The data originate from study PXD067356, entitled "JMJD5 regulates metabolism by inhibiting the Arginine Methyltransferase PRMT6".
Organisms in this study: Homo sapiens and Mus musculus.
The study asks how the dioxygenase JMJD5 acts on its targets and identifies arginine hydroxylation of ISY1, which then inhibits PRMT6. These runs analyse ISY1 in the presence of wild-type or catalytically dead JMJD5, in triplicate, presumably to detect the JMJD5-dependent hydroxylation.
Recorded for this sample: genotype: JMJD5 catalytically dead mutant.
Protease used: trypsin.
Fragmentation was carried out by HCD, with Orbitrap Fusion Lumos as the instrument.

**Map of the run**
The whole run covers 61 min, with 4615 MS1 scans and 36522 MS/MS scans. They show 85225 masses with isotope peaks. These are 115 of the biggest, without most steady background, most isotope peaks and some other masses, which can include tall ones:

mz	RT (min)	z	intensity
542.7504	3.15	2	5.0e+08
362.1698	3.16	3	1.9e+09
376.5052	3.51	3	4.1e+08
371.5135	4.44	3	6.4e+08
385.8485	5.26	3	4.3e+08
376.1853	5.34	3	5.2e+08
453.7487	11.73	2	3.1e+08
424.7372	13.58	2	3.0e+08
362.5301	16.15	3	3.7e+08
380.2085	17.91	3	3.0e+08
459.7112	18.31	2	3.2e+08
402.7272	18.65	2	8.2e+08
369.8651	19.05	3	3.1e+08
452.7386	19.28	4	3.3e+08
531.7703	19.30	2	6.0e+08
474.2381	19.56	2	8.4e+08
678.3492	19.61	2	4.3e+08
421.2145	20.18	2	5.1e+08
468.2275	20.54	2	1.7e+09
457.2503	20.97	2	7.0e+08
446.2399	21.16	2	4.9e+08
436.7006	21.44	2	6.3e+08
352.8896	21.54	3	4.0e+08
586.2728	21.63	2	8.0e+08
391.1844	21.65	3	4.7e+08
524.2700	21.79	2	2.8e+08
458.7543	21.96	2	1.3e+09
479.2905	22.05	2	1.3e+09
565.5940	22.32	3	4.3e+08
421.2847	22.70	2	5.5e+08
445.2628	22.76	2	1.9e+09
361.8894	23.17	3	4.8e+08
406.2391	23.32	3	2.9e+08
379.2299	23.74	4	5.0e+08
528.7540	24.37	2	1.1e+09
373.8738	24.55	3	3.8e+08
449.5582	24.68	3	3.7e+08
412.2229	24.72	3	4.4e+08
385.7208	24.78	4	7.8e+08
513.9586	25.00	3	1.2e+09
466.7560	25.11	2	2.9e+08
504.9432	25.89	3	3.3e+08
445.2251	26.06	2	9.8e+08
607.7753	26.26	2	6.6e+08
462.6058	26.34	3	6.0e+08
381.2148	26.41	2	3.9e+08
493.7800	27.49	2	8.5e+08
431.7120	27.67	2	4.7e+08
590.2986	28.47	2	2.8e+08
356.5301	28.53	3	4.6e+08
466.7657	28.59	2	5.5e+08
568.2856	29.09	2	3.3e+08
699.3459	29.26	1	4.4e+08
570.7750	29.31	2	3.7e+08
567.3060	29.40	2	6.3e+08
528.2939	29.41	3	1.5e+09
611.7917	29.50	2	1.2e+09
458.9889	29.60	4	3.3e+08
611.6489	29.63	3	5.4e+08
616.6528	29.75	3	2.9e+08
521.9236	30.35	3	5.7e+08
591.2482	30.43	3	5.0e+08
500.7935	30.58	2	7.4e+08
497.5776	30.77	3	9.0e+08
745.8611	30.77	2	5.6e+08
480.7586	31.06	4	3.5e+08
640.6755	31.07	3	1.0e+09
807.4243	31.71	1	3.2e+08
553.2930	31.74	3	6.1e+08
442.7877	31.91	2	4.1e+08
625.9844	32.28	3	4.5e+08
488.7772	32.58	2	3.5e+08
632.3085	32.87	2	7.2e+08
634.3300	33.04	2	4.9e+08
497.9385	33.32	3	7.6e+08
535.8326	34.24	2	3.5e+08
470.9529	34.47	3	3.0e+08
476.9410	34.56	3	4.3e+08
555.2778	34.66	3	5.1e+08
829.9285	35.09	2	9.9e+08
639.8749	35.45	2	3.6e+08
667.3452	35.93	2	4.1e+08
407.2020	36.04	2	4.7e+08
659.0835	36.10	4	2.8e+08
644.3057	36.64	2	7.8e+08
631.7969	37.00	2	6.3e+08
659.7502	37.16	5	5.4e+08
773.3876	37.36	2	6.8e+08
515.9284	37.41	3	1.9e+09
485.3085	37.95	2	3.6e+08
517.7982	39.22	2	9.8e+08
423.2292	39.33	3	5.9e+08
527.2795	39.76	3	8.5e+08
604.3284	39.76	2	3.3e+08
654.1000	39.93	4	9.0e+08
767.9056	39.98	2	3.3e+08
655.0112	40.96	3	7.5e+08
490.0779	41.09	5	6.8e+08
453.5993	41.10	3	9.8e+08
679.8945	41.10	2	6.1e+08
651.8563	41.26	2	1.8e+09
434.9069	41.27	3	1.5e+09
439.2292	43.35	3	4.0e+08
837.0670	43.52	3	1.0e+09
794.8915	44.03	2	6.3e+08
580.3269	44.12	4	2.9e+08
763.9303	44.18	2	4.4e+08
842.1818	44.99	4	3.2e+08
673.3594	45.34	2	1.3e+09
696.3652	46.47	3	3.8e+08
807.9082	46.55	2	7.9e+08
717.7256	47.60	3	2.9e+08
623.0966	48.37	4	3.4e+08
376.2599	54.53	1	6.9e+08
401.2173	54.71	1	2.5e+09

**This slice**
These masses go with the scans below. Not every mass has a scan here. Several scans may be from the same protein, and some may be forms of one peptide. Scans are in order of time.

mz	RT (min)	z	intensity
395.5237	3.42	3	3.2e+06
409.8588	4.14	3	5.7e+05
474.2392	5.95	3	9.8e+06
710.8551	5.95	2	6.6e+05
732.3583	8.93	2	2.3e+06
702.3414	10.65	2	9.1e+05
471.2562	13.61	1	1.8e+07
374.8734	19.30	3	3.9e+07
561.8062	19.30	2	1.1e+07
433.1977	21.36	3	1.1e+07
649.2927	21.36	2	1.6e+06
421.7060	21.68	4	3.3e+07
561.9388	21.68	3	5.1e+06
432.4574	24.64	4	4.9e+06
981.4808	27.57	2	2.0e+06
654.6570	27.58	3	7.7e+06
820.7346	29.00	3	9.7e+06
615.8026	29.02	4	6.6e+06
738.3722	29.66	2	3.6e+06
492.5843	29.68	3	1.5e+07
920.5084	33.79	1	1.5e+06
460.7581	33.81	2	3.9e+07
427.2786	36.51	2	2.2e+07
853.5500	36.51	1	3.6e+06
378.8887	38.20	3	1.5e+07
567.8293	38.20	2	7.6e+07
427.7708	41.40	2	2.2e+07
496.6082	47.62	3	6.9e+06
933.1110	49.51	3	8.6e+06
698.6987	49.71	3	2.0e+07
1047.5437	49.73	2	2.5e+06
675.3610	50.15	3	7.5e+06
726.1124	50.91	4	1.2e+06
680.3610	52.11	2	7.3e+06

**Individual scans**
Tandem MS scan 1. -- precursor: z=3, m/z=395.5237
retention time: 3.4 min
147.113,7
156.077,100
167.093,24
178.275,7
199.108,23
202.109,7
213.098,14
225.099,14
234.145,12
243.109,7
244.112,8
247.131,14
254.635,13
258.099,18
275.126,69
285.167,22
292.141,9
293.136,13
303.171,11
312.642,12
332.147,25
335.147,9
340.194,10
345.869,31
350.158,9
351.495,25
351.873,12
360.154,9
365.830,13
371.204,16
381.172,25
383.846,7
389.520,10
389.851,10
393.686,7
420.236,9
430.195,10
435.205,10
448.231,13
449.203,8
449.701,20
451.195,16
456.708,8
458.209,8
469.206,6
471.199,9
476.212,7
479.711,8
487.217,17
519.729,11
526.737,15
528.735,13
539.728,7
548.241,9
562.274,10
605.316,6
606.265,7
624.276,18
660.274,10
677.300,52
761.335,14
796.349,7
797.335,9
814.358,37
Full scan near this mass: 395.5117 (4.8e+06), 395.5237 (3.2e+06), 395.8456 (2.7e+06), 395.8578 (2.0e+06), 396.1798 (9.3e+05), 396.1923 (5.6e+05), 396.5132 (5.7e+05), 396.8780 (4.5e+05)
Matched peaks: 147.113 [y1 +K] | 234.145 [y2 +S] | 371.204 [y3 +H] | 254.635 [y4++ +H] | 285.167 [b2 +RQ] | 448.231 [b3 +Y] | 562.274 [b4 +N] | 677.300 [b5 +D] | 814.358 [b6 +H] | 476.212 [b7++ +H] | 519.729 [b8++ +S] | 606.265 [y5-NH3] | 660.274 [b5-NH3] | 796.349 [b6-H2O] | 797.335 [b6-NH3] | 420.236 [a3] | 389.520 [parent-H2O+++] | 389.851 [parent-NH3+++]
Proposed peptide: RQYNDHHSK
Confidence: 0.99

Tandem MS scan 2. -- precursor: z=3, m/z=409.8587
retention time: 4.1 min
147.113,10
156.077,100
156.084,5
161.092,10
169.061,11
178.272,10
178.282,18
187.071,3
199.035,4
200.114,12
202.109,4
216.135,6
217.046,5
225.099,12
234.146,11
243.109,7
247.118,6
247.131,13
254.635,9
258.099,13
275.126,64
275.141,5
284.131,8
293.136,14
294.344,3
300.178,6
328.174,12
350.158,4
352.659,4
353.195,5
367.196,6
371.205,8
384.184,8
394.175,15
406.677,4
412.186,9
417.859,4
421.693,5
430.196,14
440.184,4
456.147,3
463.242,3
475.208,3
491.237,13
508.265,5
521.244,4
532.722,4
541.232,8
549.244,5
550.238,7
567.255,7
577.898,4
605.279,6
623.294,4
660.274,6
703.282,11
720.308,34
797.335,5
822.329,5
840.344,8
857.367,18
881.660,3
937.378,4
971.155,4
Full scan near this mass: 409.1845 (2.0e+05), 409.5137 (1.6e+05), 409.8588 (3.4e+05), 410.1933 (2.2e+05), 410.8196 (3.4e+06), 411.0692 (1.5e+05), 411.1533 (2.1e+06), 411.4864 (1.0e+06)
Compared with scan 1, the neutral mass is about 43.01 Da heavier. The peaks in common include scan 1's y1, y2, y3 and y4++. Moved by the same mass: that scan's b2 to 328.174, b3 to 491.237, b4 to 605.279, b5 to 720.308, b6 to 857.367.
Matched peaks: 147.113 [y1 +K] | 234.146 [y2 +S] | 371.205 [y3 +H] | 508.265 [y4 +H] | 254.635 [y4++] | 623.294 [y5 +D] | 200.114 [b1 +[Carbamyl]-R] | 328.174 [b2 +Q] | 491.237 [b3 +Y] | 605.279 [b4 +N] | 720.308 [b5 +D] | 857.367 [b6 +H] | 541.232 [b8++ +HS] | 216.135 [y2-H2O] | 353.195 [y3-H2O] | 156.077 [b2-NH3++] | 703.282 [b5-NH3] | 840.344 [b6-NH3] | 532.722 [b8-NH3++] | 300.178 [a2] | 463.242 [a3] | 225.099 [int(HS)] | 247.131 [int(HH-CO)] | 275.126 [int(HH)]
Proposed peptide: [Carbamyl]-RQYNDHHSK
Confidence: 0.85

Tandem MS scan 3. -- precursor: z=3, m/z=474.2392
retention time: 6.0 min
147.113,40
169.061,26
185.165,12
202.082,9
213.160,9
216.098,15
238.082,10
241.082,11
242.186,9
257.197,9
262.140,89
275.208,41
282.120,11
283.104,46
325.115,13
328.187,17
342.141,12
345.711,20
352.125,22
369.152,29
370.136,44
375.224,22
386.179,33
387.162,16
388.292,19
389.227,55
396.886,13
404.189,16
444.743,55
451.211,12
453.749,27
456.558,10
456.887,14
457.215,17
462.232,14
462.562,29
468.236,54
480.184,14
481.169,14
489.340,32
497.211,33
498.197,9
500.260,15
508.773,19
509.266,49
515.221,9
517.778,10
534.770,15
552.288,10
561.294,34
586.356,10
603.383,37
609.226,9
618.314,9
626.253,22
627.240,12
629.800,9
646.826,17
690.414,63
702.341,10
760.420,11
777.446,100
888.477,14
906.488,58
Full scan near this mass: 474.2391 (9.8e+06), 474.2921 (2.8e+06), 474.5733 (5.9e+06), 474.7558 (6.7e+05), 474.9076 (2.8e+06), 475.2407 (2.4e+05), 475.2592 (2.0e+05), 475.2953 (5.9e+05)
Matched peaks: 147.113 [y1 +K] | 275.208 [y2 +K] | 388.292 [y3 +I] | 489.340 [y4 +T] | 603.383 [y5 +N] | 690.414 [y6 +S] | 345.711 [y6++] | 777.446 [y7 +S] | 389.227 [y7++] | 906.488 [y8 +E] | 453.749 [y8++] | 517.778 [y9++ +Q] | 561.294 [y10++ +S] | 618.314 [y11++ +N] | 646.826 [y12++ +G] | 387.162 [b4] | 515.221 [b5 +Q] | 257.197 [y2-H2O] | 586.356 [y5-NH3] | 760.420 [y7-NH3] | 888.477 [y8-H2O] | 444.743 [y8-H2O++] | 508.773 [y9-H2O++] | 509.266 [y9-NH3++] | 552.288 [y10-H2O++] | 169.061 [b2-NH3] | 282.120 [b3-H2O] | 283.104 [b3-NH3] | 369.152 [b4-H2O] | 370.136 [b4-NH3] | 497.211 [b5-H2O] | 498.197 [b5-NH3] | 626.253 [b6-H2O] | 627.240 [b6-NH3] | 468.236 [parent-H2O+++] | 202.082 [int(NS)] | 216.098 [int(SQ)] | 242.186 [int(IK)]
Proposed peptide: QGNSQESSNTIKK
Confidence: 0.99

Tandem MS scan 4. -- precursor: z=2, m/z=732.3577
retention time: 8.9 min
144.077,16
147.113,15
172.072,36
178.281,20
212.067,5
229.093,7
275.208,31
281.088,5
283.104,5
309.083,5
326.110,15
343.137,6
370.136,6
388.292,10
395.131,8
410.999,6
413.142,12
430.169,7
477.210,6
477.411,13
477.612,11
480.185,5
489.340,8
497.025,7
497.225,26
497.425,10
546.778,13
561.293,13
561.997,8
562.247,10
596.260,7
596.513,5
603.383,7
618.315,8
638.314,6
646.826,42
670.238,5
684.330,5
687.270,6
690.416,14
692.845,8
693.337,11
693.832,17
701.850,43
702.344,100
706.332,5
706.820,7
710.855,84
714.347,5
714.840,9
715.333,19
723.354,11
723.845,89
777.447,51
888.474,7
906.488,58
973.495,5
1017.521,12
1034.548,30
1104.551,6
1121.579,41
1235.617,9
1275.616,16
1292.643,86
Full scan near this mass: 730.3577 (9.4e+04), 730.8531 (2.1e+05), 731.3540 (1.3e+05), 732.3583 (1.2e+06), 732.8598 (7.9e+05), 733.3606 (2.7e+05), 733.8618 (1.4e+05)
Relative to scan 3, this peptide measures about 43.01 Da heavier. Shared peaks include that scan's y4, y5, y6, y7, y8, y10++, y11++ and y12++. Shifted by that mass: scan 3's b4 to 430.169.
Matched peaks: 147.113 [y1 +K] | 275.208 [y2 +K] | 388.292 [y3 +I] | 489.340 [y4 +T] | 603.383 [y5 +N] | 690.416 [y6 +S] | 777.447 [y7 +S] | 906.488 [y8 +E] | 1034.548 [y9 +Q] | 1121.579 [y10 +S] | 561.293 [y10++] | 1235.617 [y11 +N] | 618.315 [y11++] | 1292.643 [y12 +G] | 646.826 [y12++] | 172.072 [b1 +[Carbamyl]-Q] | 229.093 [b2 +G] | 343.137 [b3 +N] | 430.169 [b4 +S] | 687.270 [b6 +QE] | 888.474 [y8-H2O] | 1017.521 [y9-NH3] | 1104.551 [y10-NH3] | 1275.616 [y12-NH3] | 638.314 [y12-NH3++] | 212.067 [b2-NH3] | 326.110 [b3-NH3] | 413.142 [b4-NH3] | 670.238 [b6-NH3] | 144.077 [a1] | 723.354 [parent-H2O++] | 723.845 [parent-NH3++]
Proposed peptide: [Carbamyl]-QGNSQESSNTIKK
Confidence: 0.75

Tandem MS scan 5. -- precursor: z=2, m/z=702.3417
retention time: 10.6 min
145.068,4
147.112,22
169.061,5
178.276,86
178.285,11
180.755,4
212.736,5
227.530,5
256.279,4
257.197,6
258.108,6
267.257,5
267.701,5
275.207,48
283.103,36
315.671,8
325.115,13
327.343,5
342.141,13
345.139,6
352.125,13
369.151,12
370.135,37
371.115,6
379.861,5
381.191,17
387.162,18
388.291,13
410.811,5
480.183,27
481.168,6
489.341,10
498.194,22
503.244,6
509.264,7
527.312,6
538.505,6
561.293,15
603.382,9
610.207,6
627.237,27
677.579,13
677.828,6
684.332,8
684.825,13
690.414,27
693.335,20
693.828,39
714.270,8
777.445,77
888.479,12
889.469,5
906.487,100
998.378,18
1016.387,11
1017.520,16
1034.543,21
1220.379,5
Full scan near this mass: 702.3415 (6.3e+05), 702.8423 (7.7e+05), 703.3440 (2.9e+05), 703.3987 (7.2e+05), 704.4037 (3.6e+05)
Relative to scan 3, this peptide measures about 17.03 Da lighter. Shared peaks include scan 3's y2, y3, y4, y5, y6, y7, y8 and y10++. Moved by the same mass: that scan's b4 to 370.135, b5 to 498.194.
Matched peaks: 147.112 [y1 +K] | 275.207 [y2 +K] | 388.291 [y3 +I] | 489.341 [y4 +T] | 603.382 [y5 +N] | 690.414 [y6 +S] | 777.445 [y7 +S] | 906.487 [y8 +E] | 1034.543 [y9 +Q] | 561.293 [y10++ +S] | 169.061 [b2 +[Gln->pyro-Glu]-QG] | 283.103 [b3 +N] | 370.135 [b4 +S] | 498.194 [b5 +Q] | 627.237 [b6 +E] | 714.270 [b7 +S] | 1016.387 [b10 +SNT] | 257.197 [y2-H2O] | 888.479 [y8-H2O] | 889.469 [y8-NH3] | 1017.520 [y9-NH3] | 509.264 [y9-NH3++] | 352.125 [b4-H2O] | 480.183 [b5-H2O] | 481.168 [b5-NH3] | 610.207 [b6-NH3] | 998.378 [b10-H2O] | 342.141 [a4] | 693.335 [parent-H2O++] | 693.828 [parent-NH3++] | 258.108 [int(QE)] | 345.139 [int(SQE)] | 387.162 [int(GNSQ)]
Proposed peptide: [Gln->pyro-Glu]-QGNSQESSNTIKK
Confidence: 0.99

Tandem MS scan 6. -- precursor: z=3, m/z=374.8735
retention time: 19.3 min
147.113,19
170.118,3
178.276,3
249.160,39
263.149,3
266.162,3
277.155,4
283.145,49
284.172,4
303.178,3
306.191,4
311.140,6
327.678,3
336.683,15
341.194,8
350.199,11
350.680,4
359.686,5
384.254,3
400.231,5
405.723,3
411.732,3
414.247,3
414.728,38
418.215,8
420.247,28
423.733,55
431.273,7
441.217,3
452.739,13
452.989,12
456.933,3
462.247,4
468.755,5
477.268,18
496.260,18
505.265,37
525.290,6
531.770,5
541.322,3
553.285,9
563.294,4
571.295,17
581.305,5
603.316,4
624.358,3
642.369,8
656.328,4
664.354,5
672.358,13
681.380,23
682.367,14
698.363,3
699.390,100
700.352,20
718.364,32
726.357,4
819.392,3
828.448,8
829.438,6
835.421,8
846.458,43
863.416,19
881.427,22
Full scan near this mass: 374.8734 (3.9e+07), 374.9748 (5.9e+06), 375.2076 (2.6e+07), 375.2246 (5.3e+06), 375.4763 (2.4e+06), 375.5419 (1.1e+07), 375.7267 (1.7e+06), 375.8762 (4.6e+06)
Matched peaks: 147.113 [y1 +K] | 284.172 [y2 +H] | 541.322 [y4 +RT] | 642.369 [y5 +T] | 699.390 [y6 +G] | 350.199 [y6++] | 846.458 [y7 +F] | 423.733 [y7++] | 505.265 [y8++ +Y] | 277.155 [b2 +IY] | 266.162 [y2-H2O] | 624.358 [y5-H2O] | 681.380 [y6-H2O] | 682.367 [y6-NH3] | 341.194 [y6-H2O++] | 828.448 [y7-H2O] | 829.438 [y7-NH3] | 414.728 [y7-H2O++] | 496.260 [y8-H2O++] | 249.160 [a2] | 283.145 [int(YF-CO)] | 311.140 [int(YF)] | 462.247 [int(FGTR)]
Proposed peptide: IYFGTRTHK
Confidence: 0.99

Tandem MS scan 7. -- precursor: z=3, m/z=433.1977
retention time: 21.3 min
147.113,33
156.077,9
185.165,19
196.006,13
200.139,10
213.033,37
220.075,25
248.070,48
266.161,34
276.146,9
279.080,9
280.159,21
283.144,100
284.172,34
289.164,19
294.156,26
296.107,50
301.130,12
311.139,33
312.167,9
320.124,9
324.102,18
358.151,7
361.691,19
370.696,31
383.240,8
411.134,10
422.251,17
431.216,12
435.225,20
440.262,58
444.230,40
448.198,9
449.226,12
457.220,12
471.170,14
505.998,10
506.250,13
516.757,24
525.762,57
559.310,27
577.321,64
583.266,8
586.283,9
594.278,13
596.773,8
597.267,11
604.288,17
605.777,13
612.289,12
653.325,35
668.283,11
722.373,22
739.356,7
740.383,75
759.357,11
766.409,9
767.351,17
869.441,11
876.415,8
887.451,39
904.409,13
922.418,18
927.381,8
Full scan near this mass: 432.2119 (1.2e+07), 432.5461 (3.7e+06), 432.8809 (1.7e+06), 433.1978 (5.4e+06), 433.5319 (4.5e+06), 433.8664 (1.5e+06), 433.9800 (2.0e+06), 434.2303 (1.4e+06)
Matched peaks: 147.113 [y1 +K] | 284.172 [y2 +H] | 383.240 [y3 +V] | 440.262 [y4 +G] | 577.321 [y5 +H] | 289.164 [y5++] | 740.383 [y6 +Y] | 370.696 [y6++] | 887.451 [y7 +F] | 444.230 [y7++] | 525.762 [y8++ +Y] | 605.777 [y9++ +C[Carbamidomethyl]] | 248.070 [b2 +SC[Carbamidomethyl]] | 411.134 [b3 +Y] | 266.161 [y2-H2O] | 422.251 [y4-H2O] | 597.267 [y9-NH3++] | 220.075 [a2] | 294.156 [int(HGV)] | 358.151 [int(YHG)] | 431.216 [int(HGVH)] | 448.198 [int(FYH)] | 457.220 [int(YHGV)] | 471.170 [int(C[Carbamidomethyl]YF)]
Proposed peptide: SC[Carbamidomethyl]YFYHGVHK
Confidence: 0.99

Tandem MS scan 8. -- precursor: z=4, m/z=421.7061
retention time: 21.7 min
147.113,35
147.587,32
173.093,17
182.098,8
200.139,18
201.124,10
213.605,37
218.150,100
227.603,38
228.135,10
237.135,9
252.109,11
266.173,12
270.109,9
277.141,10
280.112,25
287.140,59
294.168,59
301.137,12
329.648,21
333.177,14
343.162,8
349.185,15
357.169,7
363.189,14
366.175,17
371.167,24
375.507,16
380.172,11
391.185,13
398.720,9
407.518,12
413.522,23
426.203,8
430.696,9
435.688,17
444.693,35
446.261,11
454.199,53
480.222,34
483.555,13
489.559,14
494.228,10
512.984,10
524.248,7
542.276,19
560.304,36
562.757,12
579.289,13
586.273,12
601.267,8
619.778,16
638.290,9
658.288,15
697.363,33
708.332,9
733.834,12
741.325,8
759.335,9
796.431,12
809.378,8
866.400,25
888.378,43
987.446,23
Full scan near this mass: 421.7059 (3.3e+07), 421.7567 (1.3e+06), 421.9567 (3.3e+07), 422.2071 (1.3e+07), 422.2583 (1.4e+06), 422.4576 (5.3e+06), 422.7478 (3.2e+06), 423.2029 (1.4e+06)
Matched peaks: 147.113 [y1 +K] | 218.150 [y2 +A] | 333.177 [y3 +D] | 446.261 [y4 +L] | 560.304 [y5 +N] | 697.363 [y6 +H] | 349.185 [y6++] | 796.431 [y7 +V] | 398.720 [y7++] | 542.276 [y10++ +GTE] | 294.168 [b2 +RH] | 147.587 [b2++] | 454.199 [b3 +C[Carbamidomethyl]] | 227.603 [b3++] | 601.267 [b4 +F] | 301.137 [b4++] | 658.288 [b5 +G] | 329.648 [b5++] | 759.335 [b6 +T] | 380.172 [b6++] | 888.378 [b7 +E] | 444.693 [b7++] | 987.446 [b8 +V] | 494.228 [b8++] | 562.757 [b9++ +H] | 375.507 [b9+++] | 619.778 [b10++ +N] | 413.522 [b10+++] | 733.834 [b12++ +LD] | 489.559 [b12+++] | 200.139 [y2-H2O] | 201.124 [y2-NH3] | 277.141 [b2-NH3] | 741.325 [b6-H2O] | 371.167 [b6-H2O++] | 435.688 [b7-H2O++] | 266.173 [a2] | 426.203 [a3] | 228.135 [int(NL)] | 237.135 [int(VH)] | 252.109 [int(HN)] | 343.162 [int(NLD)] | 366.175 [int(EVH)] | 480.222 [int(EVHN)]
Proposed peptide: RHC[Carbamidomethyl]FGTEVHNLDAK
Confidence: 0.99

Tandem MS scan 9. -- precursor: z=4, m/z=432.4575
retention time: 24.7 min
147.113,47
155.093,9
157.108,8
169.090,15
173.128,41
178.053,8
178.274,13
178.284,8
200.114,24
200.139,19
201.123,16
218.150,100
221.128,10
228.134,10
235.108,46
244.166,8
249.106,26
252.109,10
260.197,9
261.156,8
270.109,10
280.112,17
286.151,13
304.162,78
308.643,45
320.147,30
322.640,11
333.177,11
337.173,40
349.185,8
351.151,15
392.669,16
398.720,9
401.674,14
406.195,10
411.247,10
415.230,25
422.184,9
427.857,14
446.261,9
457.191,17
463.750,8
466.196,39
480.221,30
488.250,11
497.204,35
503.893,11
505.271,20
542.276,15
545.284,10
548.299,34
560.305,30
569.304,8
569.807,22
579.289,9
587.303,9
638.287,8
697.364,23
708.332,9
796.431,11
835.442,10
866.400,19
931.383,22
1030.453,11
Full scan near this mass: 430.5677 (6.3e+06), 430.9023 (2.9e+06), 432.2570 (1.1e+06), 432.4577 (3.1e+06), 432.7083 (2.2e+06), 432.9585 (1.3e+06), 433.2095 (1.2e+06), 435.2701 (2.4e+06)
Compared with scan 8, the neutral mass is about 43.01 Da heavier. Shared peaks include that scan's y3, y4, y5, y6, y6++, y7, y7++ and y10++. Shifted by that mass, divided by the ion's charge: scan 8's b2 to 337.173, b2++ to 169.090, b3 to 497.204, b3++ to 249.106, b4++ to 322.640.
Matched peaks: 147.113 [y1 +K] | 218.150 [y2 +A] | 333.177 [y3 +D] | 446.261 [y4 +L] | 560.305 [y5 +N] | 697.364 [y6 +H] | 349.185 [y6++] | 796.431 [y7 +V] | 398.720 [y7++] | 542.276 [y10++ +GTE] | 200.114 [b1 +[Carbamyl]-R] | 337.173 [b2 +H] | 169.090 [b2++] | 497.204 [b3 +C[Carbamidomethyl]] | 249.106 [b3++] | 322.640 [b4++ +F] | 351.151 [b5++ +G] | 401.674 [b6++ +T] | 931.383 [b7 +E] | 466.196 [b7++] | 1030.453 [b8 +V] | 427.857 [b10+++ +HN] | 503.893 [b12+++ +LD] | 200.139 [y2-H2O] | 201.123 [y2-NH3] | 320.147 [b2-NH3] | 392.669 [b6-H2O++] | 457.191 [b7-H2O++] | 228.134 [int(NL)] | 252.109 [int(HN)] | 480.221 [int(EVHN)]
Proposed peptide: [Carbamyl]-RHC[Carbamidomethyl]FGTEVHNLDAK
Confidence: 0.85

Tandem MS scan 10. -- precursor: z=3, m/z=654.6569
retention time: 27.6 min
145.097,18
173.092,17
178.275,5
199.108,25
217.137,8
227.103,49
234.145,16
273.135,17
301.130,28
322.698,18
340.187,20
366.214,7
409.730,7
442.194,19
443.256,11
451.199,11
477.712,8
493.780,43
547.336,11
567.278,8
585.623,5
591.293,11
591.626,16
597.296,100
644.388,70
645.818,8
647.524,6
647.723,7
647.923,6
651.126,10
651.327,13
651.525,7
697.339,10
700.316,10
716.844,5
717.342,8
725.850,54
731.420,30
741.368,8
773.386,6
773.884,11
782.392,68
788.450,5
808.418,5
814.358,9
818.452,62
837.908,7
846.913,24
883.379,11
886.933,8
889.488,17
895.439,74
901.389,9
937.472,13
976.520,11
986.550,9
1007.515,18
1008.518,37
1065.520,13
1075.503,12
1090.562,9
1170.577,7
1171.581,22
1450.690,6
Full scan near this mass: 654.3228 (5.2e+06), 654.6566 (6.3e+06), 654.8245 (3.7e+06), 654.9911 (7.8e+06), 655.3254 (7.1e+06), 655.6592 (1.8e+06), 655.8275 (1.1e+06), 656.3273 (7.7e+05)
Matched peaks: 547.336 [y4] | 644.388 [y5 +P] | 322.698 [y5++] | 731.420 [y6 +S] | 366.214 [y6++] | 818.452 [y7 +S] | 409.730 [y7++] | 889.488 [y8 +A] | 976.520 [y9 +S] | 1090.562 [y10 +N] | 697.339 [y13++ +SSE] | 1450.690 [y14 +G] | 725.850 [y14++] | 782.392 [y15++ +L] | 846.913 [y16++ +E] | 895.439 [y17++ +P] | 597.296 [y17+++] | 173.092 [b2 +AT] | 716.844 [y14-H2O++] | 717.342 [y14-NH3++] | 773.386 [y15-H2O++] | 773.884 [y15-NH3++] | 837.908 [y16-H2O++] | 886.933 [y17-NH3++] | 145.097 [a2] | 199.108 [int(TP)] | 227.103 [int(PE)] | 340.187 [int(PEL)]
Proposed peptide: ATPELGSSENSASSPPRFK
Confidence: 0.99

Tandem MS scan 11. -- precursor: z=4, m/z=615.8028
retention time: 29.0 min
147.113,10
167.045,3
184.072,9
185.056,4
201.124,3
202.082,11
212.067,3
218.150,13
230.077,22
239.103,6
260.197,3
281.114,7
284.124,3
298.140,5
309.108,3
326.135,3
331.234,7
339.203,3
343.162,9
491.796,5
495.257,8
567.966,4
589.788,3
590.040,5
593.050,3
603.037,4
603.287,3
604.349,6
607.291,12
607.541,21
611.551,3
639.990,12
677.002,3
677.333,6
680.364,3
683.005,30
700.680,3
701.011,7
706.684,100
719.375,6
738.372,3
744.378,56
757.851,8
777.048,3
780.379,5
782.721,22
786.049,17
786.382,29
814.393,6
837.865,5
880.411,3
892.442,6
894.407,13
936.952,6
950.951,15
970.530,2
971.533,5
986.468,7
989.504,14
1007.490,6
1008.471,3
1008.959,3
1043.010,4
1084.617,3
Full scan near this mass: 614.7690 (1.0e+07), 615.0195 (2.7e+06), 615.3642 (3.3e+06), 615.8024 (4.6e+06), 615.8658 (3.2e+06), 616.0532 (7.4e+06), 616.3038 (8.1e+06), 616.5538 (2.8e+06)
Matched peaks: 147.113 [y1 +K] | 218.150 [y2 +A] | 331.234 [y3 +L] | 604.349 [y5 +C[Carbamidomethyl]I] | 719.375 [y6 +D] | 567.966 [y15+++] | 639.990 [y17+++ +TD] | 683.005 [y18+++ +E] | 706.684 [y19+++ +A] | 744.378 [y20+++ +L] | 782.721 [y21+++ +D] | 230.077 [b2 +ND] | 343.162 [b3 +L] | 201.124 [y2-NH3] | 212.067 [b2-H2O] | 326.135 [b3-NH3] | 202.082 [a2] | 611.551 [parent-NH3++++]
Proposed peptide: NDLAETDRGNRLANNSDC[Carbamidomethyl]ILAK
Confidence: 0.99

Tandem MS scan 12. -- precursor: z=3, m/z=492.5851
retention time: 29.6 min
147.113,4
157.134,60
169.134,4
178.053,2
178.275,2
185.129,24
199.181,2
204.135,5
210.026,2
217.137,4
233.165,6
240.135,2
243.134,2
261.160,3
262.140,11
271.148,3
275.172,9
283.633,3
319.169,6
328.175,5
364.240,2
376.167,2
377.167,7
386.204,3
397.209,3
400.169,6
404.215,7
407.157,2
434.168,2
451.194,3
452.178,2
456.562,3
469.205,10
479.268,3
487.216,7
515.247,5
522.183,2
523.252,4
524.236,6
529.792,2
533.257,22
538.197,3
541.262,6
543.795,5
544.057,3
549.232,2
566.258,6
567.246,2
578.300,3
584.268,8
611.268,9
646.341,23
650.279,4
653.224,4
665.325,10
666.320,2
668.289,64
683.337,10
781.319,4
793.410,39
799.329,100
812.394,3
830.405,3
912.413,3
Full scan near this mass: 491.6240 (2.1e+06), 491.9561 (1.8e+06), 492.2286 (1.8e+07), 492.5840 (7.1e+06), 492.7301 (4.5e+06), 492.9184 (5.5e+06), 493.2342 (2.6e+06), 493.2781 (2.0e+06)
Matched peaks: 147.113 [y1 +K] | 204.135 [y2 +G] | 275.172 [y3 +A] | 404.215 [y4 +E] | 533.257 [y5 +E] | 646.341 [y6 +L] | 793.410 [y7 +F] | 397.209 [y7++] | 487.216 [b4] | 584.268 [b5 +P] | 683.337 [b6 +V] | 830.405 [b7 +F] | 665.325 [b12++] | 386.204 [y4-H2O] | 515.247 [y5-H2O] | 240.135 [b2-H2O] | 469.205 [b4-H2O] | 566.258 [b5-H2O] | 567.246 [b5-NH3] | 283.633 [b5-H2O++] | 812.394 [b7-H2O]
Proposed peptide: EKNDPVFLEEAGK
Confidence: 0.99
Likely interfering peptide: ALMGSFDDK/2 at m/z 492.23, with 185.129 [b2] | 262.140 [y2] | 377.167 [y3] | 524.236 [y4] | 611.268 [y5] | 668.289 [y6] | 799.329 [y7] | 912.413 [y8]

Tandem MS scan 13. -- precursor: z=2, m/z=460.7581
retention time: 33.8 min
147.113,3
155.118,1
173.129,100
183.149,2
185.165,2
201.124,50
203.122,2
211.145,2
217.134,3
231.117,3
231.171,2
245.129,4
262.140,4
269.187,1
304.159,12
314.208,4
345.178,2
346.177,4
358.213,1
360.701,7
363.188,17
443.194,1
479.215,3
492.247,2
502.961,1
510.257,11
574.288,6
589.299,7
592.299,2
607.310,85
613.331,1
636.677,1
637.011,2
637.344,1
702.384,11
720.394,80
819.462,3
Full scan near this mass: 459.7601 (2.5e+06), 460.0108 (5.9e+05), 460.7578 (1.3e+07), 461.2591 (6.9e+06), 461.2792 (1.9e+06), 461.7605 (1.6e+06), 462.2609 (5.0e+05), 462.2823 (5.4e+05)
Matched peaks: 147.113 [y1 +K] | 262.140 [y2 +D] | 363.188 [y3 +T] | 510.257 [y4 +F] | 607.310 [y5 +P] | 304.159 [y5++] | 720.394 [y6 +L] | 360.701 [y6++] | 819.462 [y7 +V] | 201.124 [b2 +TV] | 314.208 [b3 +L] | 345.178 [y3-H2O] | 492.247 [y4-H2O] | 589.299 [y5-H2O] | 702.384 [y6-H2O] | 173.129 [a2] | 183.149 [int(LP-CO)] | 211.145 [int(LP)] | 217.134 [int(PF-CO)] | 245.129 [int(PF)] | 346.177 [int(PFT)] | 358.213 [int(LPF)]
Proposed peptide: TVLPFTDK
Confidence: 0.99

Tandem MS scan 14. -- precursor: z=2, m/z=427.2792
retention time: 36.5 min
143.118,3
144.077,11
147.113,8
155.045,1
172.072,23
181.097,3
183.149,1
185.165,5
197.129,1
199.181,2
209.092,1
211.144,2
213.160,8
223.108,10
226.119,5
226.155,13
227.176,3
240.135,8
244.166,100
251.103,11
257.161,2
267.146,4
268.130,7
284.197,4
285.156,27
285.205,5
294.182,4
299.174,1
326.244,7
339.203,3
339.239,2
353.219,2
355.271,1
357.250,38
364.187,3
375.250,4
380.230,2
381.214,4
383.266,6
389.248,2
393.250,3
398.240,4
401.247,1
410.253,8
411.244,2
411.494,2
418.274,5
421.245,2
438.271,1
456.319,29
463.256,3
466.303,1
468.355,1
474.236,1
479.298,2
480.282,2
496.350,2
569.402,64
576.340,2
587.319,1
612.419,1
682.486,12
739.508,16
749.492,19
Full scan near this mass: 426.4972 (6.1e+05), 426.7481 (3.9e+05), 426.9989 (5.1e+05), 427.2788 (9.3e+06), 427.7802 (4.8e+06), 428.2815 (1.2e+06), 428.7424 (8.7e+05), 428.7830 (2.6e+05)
Matched peaks: 147.113 [y1 +K] | 244.166 [y2 +P] | 357.250 [y3 +L] | 456.319 [y4 +V] | 569.402 [y5 +L] | 285.205 [y5++] | 682.486 [y6 +L] | 739.508 [y7 +G] | 172.072 [b2 +NG] | 285.156 [b3 +L] | 398.240 [b4 +L] | 226.155 [y2-H2O] | 339.239 [y3-H2O] | 155.045 [b2-NH3] | 267.146 [b3-H2O] | 268.130 [b3-NH3] | 380.230 [b4-H2O] | 381.214 [b4-NH3] | 479.298 [b5-H2O] | 480.282 [b5-NH3] | 144.077 [a2] | 257.161 [a3] | 418.274 [parent-H2O++] | 183.149 [int(LP-CO)] | 185.165 [int(LV-CO)] | 199.181 [int(LL-CO)] | 211.144 [int(LP)] | 213.160 [int(LV)] | 227.176 [int(LL)] | 284.197 [int(GLL)] | 326.244 [int(LLV)] | 383.266 [int(GLLV)]
Proposed peptide: NGLLVLPK
Confidence: 0.99

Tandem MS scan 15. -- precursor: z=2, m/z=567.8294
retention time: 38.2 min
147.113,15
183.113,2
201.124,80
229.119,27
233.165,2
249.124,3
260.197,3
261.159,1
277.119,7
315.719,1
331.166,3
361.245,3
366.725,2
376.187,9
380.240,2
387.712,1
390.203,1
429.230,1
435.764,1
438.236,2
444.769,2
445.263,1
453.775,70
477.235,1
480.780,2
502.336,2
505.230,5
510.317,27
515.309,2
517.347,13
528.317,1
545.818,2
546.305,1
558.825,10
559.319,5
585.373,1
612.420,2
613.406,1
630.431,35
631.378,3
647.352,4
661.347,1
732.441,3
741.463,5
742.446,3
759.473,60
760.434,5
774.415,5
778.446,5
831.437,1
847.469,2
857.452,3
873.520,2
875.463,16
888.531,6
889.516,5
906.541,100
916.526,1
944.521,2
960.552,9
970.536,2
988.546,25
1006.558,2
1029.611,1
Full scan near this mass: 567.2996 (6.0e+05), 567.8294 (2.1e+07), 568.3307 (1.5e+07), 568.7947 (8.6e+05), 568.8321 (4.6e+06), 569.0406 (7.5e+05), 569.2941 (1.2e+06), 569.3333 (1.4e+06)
Matched peaks: 147.113 [y1 +K] | 260.197 [y2 +I] | 361.245 [y3 +T] | 517.347 [y4 +R] | 630.431 [y5 +I] | 315.719 [y5++] | 759.473 [y6 +E] | 380.240 [y6++] | 906.541 [y7 +F] | 453.775 [y7++] | 510.317 [y8++ +L] | 229.119 [b2 +DL] | 376.187 [b3 +F] | 505.230 [b4 +E] | 774.415 [b6 +IR] | 387.712 [b6++] | 875.463 [b7 +T] | 438.236 [b7++] | 988.546 [b8 +I] | 612.420 [y5-H2O] | 613.406 [y5-NH3] | 741.463 [y6-H2O] | 742.446 [y6-NH3] | 888.531 [y7-H2O] | 889.516 [y7-NH3] | 444.769 [y7-H2O++] | 445.263 [y7-NH3++] | 857.452 [b7-H2O] | 429.230 [b7-H2O++] | 970.536 [b8-H2O] | 201.124 [a2] | 477.235 [a4] | 847.469 [a7] | 960.552 [a8] | 558.825 [parent-H2O++] | 559.319 [parent-NH3++] | 233.165 [int(LF-CO)] | 249.124 [int(FE-CO)] | 261.159 [int(LF)] | 277.119 [int(FE)] | 390.203 [int(LFE)] | 546.305 [int(FEIR)]
Proposed peptide: DLFEIRTIK
Confidence: 0.99

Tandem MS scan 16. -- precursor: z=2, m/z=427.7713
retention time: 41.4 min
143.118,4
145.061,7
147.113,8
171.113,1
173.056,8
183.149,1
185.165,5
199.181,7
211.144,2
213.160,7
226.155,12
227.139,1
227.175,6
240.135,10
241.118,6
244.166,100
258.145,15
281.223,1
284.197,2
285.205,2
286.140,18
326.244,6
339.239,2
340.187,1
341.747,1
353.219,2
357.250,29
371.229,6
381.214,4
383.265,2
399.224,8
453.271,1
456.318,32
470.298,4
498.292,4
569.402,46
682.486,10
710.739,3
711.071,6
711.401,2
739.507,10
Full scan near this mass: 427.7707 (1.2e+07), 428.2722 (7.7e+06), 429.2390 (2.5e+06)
Against scan 14, the neutral mass is about 0.98 Da heavier. Recurring here: scan 14's y1, y2, y3, y4, y5, y5++, y6 and y7. Shifted by that mass: scan 14's b2 to 173.056, b3 to 286.140, b4 to 399.224.
Matched peaks: 147.113 [y1 +K] | 244.166 [y2 +P] | 357.250 [y3 +L] | 456.318 [y4 +V] | 569.402 [y5 +L] | 285.205 [y5++] | 682.486 [y6 +L] | 341.747 [y6++] | 739.507 [y7 +G] | 173.056 [b2 +N[Deamidated]G] | 286.140 [b3 +L] | 399.224 [b4 +L] | 498.292 [b5 +V] | 226.155 [y2-H2O] | 227.139 [y2-NH3] | 339.239 [y3-H2O] | 381.214 [b4-H2O] | 145.061 [a2] | 258.145 [a3] | 371.229 [a4] | 470.298 [a5] | 143.118 [int(GL-CO)] | 171.113 [int(GL)] | 183.149 [int(LP-CO)] | 185.165 [int(LV-CO)] | 199.181 [int(LL-CO)] | 211.144 [int(LP)] | 213.160 [int(LV)] | 227.175 [int(LL)] | 284.197 [int(GLL)] | 326.244 [int(LLV)] | 383.265 [int(GLLV)]
Proposed peptide: N[Deamidated]GLLVLPK
Confidence: 0.99

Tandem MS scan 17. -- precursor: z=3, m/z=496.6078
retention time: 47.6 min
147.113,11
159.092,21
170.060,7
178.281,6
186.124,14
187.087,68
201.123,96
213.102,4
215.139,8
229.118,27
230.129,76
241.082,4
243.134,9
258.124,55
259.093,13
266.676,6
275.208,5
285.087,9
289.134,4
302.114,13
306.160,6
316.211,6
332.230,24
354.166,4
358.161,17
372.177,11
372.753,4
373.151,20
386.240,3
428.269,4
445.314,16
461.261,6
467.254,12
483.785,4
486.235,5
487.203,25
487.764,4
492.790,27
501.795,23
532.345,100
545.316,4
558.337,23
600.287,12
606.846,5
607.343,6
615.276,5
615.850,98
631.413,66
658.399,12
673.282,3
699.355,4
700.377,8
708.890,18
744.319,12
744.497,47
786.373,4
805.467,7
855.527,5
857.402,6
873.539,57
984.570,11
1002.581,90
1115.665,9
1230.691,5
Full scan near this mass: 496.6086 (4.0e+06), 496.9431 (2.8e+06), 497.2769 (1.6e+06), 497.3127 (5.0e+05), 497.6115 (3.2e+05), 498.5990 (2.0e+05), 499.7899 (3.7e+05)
Matched peaks: 147.113 [y1 +K] | 275.208 [y2 +K] | 332.230 [y3 +G] | 445.314 [y4 +L] | 532.345 [y5 +S] | 266.676 [y5++] | 631.413 [y6 +V] | 316.211 [y6++] | 744.497 [y7 +L] | 372.753 [y7++] | 873.539 [y8 +E] | 1002.581 [y9 +E] | 501.795 [y9++] | 1115.665 [y10 +I] | 558.337 [y10++] | 1230.691 [y11 +D] | 615.850 [y11++] | 708.890 [y12++ +W] | 258.124 [b2 +AW] | 373.151 [b3 +D] | 486.235 [b4 +I] | 615.276 [b5 +E] | 744.319 [b6 +E] | 857.402 [b7 +L] | 855.527 [y8-H2O] | 428.269 [y8-H2O++] | 984.570 [y9-H2O] | 492.790 [y9-H2O++] | 606.846 [y11-H2O++] | 607.343 [y11-NH3++] | 700.377 [y12-NH3++] | 230.129 [a2] | 186.124 [int(GK)] | 201.123 [int(SL)] | 215.139 [int(IE-CO)] | 229.118 [int(DI)] | 241.082 [int(EE-H2O)] | 243.134 [int(IE)] | 259.093 [int(EE)] | 302.114 [int(WD)] | 354.166 [int(IEE-H2O)] | 358.161 [int(DIE)] | 372.177 [int(IEE)] | 386.240 [int(SLGK)] | 487.203 [int(DIEE)] | 159.092 [immonium W]
Proposed peptide: AWDIEELVSLGKK
Confidence: 0.99

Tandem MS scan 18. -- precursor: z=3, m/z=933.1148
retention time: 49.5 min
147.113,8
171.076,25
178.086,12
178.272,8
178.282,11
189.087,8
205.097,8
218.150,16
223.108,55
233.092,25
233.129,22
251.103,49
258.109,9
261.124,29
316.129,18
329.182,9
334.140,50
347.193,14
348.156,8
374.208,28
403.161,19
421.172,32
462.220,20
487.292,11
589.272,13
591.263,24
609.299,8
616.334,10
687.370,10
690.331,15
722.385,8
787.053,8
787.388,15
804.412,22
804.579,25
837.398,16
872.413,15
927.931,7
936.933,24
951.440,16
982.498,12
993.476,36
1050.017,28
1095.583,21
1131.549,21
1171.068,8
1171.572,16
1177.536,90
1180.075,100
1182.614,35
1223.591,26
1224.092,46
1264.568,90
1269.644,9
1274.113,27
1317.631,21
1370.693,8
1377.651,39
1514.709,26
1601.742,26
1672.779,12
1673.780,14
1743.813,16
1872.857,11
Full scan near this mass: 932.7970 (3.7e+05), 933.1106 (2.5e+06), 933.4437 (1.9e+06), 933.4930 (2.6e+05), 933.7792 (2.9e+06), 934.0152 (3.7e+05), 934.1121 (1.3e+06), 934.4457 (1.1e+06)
Matched peaks: 147.113 [y1 +K] | 218.150 [y2 +A] | 347.193 [y3 +E] | 462.220 [y4 +D] | 591.263 [y5 +E] | 690.331 [y6 +V] | 837.398 [y7 +F] | 951.440 [y8 +N] | 1177.536 [y10 +PE] | 589.272 [y10++] | 1264.568 [y11 +S] | 1377.651 [y12 +L] | 1514.709 [y13 +H] | 1601.742 [y14 +S] | 1672.779 [y15 +A] | 1743.813 [y16 +A] | 872.413 [y16++] | 1872.857 [y17 +E] | 936.933 [y17++] | 993.476 [y18++ +L] | 1050.017 [y19++ +L] | 1131.549 [y20++ +Y] | 1180.075 [y21++ +P] | 1223.591 [y22++ +S] | 1274.113 [y23++ +T] | 1317.631 [y24++ +S] | 251.103 [b2 +YS] | 329.182 [y3-H2O] | 927.931 [y17-H2O++] | 1171.068 [y21-H2O++] | 1171.572 [y21-NH3++] | 233.092 [b2-H2O] | 334.140 [b3-H2O] | 421.172 [b4-H2O] | 223.108 [a2] | 171.076 [int(ST-H2O)] | 189.087 [int(ST)] | 233.129 [int(PY-CO)] | 261.124 [int(PY)] | 348.156 [int(SPY)] | 374.208 [int(PYL)] | 487.292 [int(PYLL)] | 616.334 [int(PYLLE)] | 687.370 [int(PYLLEA)] | 1224.092 [y22++ iso1] | 1673.780 [y15 iso1]
Proposed peptide: YSTSPYLLEAASHLSPENFVEDEAK
Confidence: 0.99

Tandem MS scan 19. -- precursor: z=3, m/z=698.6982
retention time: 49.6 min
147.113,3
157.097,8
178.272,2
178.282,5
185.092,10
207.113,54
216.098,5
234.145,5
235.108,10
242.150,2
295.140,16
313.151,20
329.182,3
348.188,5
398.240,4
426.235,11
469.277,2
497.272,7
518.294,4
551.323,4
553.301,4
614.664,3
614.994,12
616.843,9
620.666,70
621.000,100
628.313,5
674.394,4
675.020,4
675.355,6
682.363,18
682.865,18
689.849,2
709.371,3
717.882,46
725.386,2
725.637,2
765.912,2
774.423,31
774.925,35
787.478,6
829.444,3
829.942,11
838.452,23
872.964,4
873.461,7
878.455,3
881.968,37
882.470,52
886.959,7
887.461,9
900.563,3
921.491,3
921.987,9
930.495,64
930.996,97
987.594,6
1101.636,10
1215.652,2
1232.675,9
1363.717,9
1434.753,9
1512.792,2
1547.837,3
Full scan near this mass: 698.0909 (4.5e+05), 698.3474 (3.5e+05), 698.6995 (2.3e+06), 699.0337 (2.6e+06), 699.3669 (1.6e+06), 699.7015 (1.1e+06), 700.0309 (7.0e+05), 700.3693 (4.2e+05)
Matched peaks: 147.113 [y1 +K] | 234.145 [y2 +S] | 348.188 [y3 +N] | 518.294 [y5 +GL] | 674.394 [y6 +R] | 787.478 [y7 +L] | 900.563 [y8 +I] | 987.594 [y9 +S] | 1101.636 [y10 +N] | 551.323 [y10++] | 1232.675 [y11 +M] | 616.843 [y11++] | 1363.717 [y12 +M] | 682.363 [y12++] | 1434.753 [y13 +A] | 717.882 [y13++] | 1547.837 [y14 +L] | 774.423 [y14++] | 838.452 [y15++ +Q] | 881.968 [y16++ +S] | 930.495 [y17++ +P] | 620.666 [y17+++] | 675.020 [y18+++ +Y] | 235.108 [b2 +AY] | 1215.652 [y11-NH3] | 709.371 [y13-NH3++] | 765.912 [y14-NH3++] | 829.444 [y15-H2O++] | 829.942 [y15-NH3++] | 872.964 [y16-H2O++] | 873.461 [y16-NH3++] | 921.491 [y17-H2O++] | 207.113 [a2] | 157.097 [int(PS-CO)] | 185.092 [int(PS)] | 216.098 [int(SQ)] | 242.150 [int(QL)] | 295.140 [int(PSQ-H2O)] | 313.151 [int(PSQ)] | 329.182 [int(SQL)] | 426.235 [int(PSQL)] | 497.272 [int(PSQLA)] | 628.313 [int(PSQLAM)] | 621.000 [y17+++ iso1] | 675.355 [y18+++ iso1] | 682.865 [y12++ iso1] | 774.925 [y14++ iso1] | 882.470 [y16++ iso1] | 930.996 [y17++ iso1]
Proposed peptide: AYPSQLAMMNSILRGLNSK
Confidence: 0.99

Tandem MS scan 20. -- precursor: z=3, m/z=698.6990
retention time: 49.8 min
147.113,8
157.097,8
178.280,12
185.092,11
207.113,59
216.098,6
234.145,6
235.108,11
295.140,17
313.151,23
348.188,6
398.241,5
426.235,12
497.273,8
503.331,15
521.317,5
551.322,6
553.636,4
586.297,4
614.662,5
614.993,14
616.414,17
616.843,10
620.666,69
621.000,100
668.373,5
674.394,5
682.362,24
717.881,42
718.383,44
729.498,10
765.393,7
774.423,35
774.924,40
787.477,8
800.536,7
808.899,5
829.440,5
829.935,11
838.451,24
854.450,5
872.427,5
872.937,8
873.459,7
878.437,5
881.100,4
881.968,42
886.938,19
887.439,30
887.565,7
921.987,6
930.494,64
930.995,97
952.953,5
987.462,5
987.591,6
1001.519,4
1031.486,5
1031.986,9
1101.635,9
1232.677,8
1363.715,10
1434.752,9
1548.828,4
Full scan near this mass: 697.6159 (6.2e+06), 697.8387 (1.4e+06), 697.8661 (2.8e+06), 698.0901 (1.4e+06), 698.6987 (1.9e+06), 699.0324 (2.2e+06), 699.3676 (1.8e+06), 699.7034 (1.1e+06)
Same precursor as scan 19 and at about the same time. Shared peaks include scan 19's y12++, y13, y13++, y14++, y15++, y16++, y17++ and y17+++.
Matched peaks: 147.113 [y1 +K] | 234.145 [y2 +S] | 348.188 [y3 +N] | 674.394 [y6 +RGL] | 787.477 [y7 +L] | 987.591 [y9 +SI] | 1101.635 [y10 +N] | 551.322 [y10++] | 1232.677 [y11 +M] | 616.843 [y11++] | 1363.715 [y12 +M] | 682.362 [y12++] | 1434.752 [y13 +A] | 717.881 [y13++] | 774.423 [y14++ +L] | 838.451 [y15++ +Q] | 881.968 [y16++ +S] | 930.494 [y17++ +P] | 620.666 [y17+++] | 235.108 [b2 +AY] | 829.440 [y15-H2O++] | 829.935 [y15-NH3++] | 873.459 [y16-NH3++] | 808.899 [b15-NH3++] | 207.113 [a2] | 157.097 [int(PS-CO)] | 185.092 [int(PS)] | 216.098 [int(SQ)] | 295.140 [int(PSQ-H2O)] | 313.151 [int(PSQ)] | 426.235 [int(PSQL)] | 497.273 [int(PSQLA)] | 621.000 [y17+++ iso1] | 718.383 [y13++ iso1] | 774.924 [y14++ iso1] | 930.995 [y17++ iso1]
Proposed peptide: AYPSQLAMMNSILRGLNSK
Confidence: 0.99

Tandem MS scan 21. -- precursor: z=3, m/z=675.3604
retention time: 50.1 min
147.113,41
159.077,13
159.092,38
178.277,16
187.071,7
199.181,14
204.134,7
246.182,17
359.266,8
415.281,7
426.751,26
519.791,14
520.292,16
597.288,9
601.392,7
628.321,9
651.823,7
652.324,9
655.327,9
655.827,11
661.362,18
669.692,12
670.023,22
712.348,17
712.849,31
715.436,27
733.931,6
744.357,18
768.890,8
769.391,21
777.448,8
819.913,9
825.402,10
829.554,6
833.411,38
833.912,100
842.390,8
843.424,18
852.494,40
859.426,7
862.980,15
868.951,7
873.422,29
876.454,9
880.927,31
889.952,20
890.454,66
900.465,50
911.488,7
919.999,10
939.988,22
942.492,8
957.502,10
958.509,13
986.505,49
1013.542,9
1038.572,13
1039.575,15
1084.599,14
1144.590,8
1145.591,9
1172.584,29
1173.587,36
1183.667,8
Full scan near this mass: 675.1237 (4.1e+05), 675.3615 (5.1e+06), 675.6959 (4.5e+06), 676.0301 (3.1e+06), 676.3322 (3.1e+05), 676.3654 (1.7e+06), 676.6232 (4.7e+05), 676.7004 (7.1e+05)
Matched peaks: none
Proposed peptide: no confident match

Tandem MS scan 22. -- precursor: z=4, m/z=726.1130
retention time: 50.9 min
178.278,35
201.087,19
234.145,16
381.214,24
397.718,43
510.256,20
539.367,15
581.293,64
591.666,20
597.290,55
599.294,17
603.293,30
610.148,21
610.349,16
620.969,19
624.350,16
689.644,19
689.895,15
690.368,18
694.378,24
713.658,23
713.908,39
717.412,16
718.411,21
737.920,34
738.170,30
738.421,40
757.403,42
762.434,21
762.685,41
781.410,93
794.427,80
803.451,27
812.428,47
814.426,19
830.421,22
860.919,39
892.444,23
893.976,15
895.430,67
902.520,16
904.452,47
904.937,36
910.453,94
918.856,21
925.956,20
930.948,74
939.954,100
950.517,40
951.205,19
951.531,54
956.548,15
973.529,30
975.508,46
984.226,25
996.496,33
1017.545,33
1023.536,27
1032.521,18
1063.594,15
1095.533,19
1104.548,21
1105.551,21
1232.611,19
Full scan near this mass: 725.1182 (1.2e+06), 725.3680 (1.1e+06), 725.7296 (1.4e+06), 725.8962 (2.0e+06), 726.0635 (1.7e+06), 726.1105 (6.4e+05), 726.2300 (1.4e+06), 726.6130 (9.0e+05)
Matched peaks: none
Proposed peptide: unidentified

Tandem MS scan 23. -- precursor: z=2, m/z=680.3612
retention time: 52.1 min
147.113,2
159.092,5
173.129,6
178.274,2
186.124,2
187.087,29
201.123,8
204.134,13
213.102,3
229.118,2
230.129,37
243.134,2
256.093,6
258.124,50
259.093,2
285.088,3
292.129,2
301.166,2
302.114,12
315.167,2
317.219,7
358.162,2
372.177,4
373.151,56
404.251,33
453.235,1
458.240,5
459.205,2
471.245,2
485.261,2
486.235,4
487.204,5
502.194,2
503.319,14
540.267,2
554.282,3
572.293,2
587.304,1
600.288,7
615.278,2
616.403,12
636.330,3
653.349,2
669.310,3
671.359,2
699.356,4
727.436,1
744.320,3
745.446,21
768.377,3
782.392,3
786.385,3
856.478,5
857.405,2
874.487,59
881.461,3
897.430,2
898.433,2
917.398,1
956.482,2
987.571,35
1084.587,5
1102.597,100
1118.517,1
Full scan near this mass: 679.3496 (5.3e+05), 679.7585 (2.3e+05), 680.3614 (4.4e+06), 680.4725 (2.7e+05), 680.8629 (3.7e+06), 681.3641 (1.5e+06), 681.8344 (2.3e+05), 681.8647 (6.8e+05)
Compared with scan 17, the neutral mass is about 128.09 Da lighter. Recurring here: scan 17's b2, b3, b4, b5, b6, b7 and y1. Shifted by that mass: scan 17's y3 to 204.134 (y2 here), y4 to 317.219 (y3 here), y5 to 404.251 (y4 here), y6 to 503.319 (y5 here), y7 to 616.403 (y6 here).
Matched peaks: 147.113 [y1 +K] | 204.134 [y2 +G] | 317.219 [y3 +L] | 404.251 [y4 +S] | 503.319 [y5 +V] | 616.403 [y6 +L] | 745.446 [y7 +E] | 874.487 [y8 +E] | 987.571 [y9 +I] | 1102.597 [y10 +D] | 258.124 [b2 +AW] | 373.151 [b3 +D] | 486.235 [b4 +I] | 615.278 [b5 +E] | 744.320 [b6 +E] | 857.405 [b7 +L] | 956.482 [b8 +V] | 186.124 [y2-H2O] | 727.436 [y7-H2O] | 856.478 [y8-H2O] | 1084.587 [y10-H2O] | 636.330 [y11-NH3++] | 230.129 [a2] | 458.240 [a4] | 671.359 [parent-H2O++] | 173.129 [int(SL-CO)] | 201.123 [int(SL)] | 229.118 [int(DI)] | 243.134 [int(IE)] | 259.093 [int(EE)] | 302.114 [int(WD)] | 358.162 [int(DIE)] | 372.177 [int(IEE)] | 471.245 [int(EELV)] | 485.261 [int(IEEL)] | 487.204 [int(DIEE)] | 159.092 [immonium W]
Proposed peptide: AWDIEELVSLGK
Confidence: 0.99

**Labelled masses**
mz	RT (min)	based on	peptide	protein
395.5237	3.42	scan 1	RQYNDHHSK	BRIP1
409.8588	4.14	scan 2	[Carbamyl]-RQYNDHHSK	BRIP1
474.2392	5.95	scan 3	QGNSQESSNTIKK	BRIP1
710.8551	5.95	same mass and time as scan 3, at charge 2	QGNSQESSNTIKK	BRIP1
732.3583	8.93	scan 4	[Carbamyl]-QGNSQESSNTIKK (uncertain)	BRIP1, if the peptide is right
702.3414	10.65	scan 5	[Gln->pyro-Glu]-QGNSQESSNTIKK	BRIP1
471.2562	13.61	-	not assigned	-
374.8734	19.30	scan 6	IYFGTRTHK	BRIP1
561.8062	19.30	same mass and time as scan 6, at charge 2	IYFGTRTHK	BRIP1
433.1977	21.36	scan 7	SC[Carbamidomethyl]YFYHGVHK	BRIP1
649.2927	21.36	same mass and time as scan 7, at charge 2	SC[Carbamidomethyl]YFYHGVHK	BRIP1
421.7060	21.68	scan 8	RHC[Carbamidomethyl]FGTEVHNLDAK	BRIP1
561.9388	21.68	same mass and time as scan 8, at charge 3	RHC[Carbamidomethyl]FGTEVHNLDAK	BRIP1
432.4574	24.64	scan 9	[Carbamyl]-RHC[Carbamidomethyl]FGTEVHNLDAK	BRIP1
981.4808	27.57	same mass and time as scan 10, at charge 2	ATPELGSSENSASSPPRFK	BRIP1
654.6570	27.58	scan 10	ATPELGSSENSASSPPRFK	BRIP1
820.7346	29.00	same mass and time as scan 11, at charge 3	NDLAETDRGNRLANNSDC[Carbamidomethyl]ILAK	BRIP1
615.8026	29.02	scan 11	NDLAETDRGNRLANNSDC[Carbamidomethyl]ILAK	BRIP1
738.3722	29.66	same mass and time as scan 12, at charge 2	EKNDPVFLEEAGK	BRIP1
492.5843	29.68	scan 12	EKNDPVFLEEAGK	BRIP1
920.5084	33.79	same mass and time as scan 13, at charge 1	TVLPFTDK	BRIP1
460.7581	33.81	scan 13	TVLPFTDK	BRIP1
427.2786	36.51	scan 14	NGLLVLPK	BRIP1
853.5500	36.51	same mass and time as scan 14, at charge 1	NGLLVLPK	BRIP1
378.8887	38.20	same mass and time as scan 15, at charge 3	DLFEIRTIK	BRIP1
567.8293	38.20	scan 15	DLFEIRTIK	BRIP1
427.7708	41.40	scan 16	N[Deamidated]GLLVLPK	BRIP1
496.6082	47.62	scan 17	AWDIEELVSLGKK	BRIP1
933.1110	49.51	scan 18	YSTSPYLLEAASHLSPENFVEDEAK	BRIP1
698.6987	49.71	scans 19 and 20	AYPSQLAMMNSILRGLNSK	BRIP1
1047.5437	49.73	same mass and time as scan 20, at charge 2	AYPSQLAMMNSILRGLNSK	BRIP1
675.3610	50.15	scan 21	not assigned	-
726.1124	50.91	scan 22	not assigned	-
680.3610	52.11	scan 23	AWDIEELVSLGK	BRIP1

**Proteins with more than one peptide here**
- Scans 1, 2, 3, 5, 6, 7, 8, 9, 10, 11, 12, 13, 14, 15, 16, 17, 18, 19, 20 and 23: 15 peptides of Fanconi anemia group J protein (BRIP1, Q9BX63). These scans cover residues 21-39, 173-186, 223-235, 246-254, 309-318, 334-346, 568-575, 798-806, 916-940, 967-979, 1019-1037, 1045-1052 and 1147-1177 of its 1249 residues. Scan 4 may belong here too.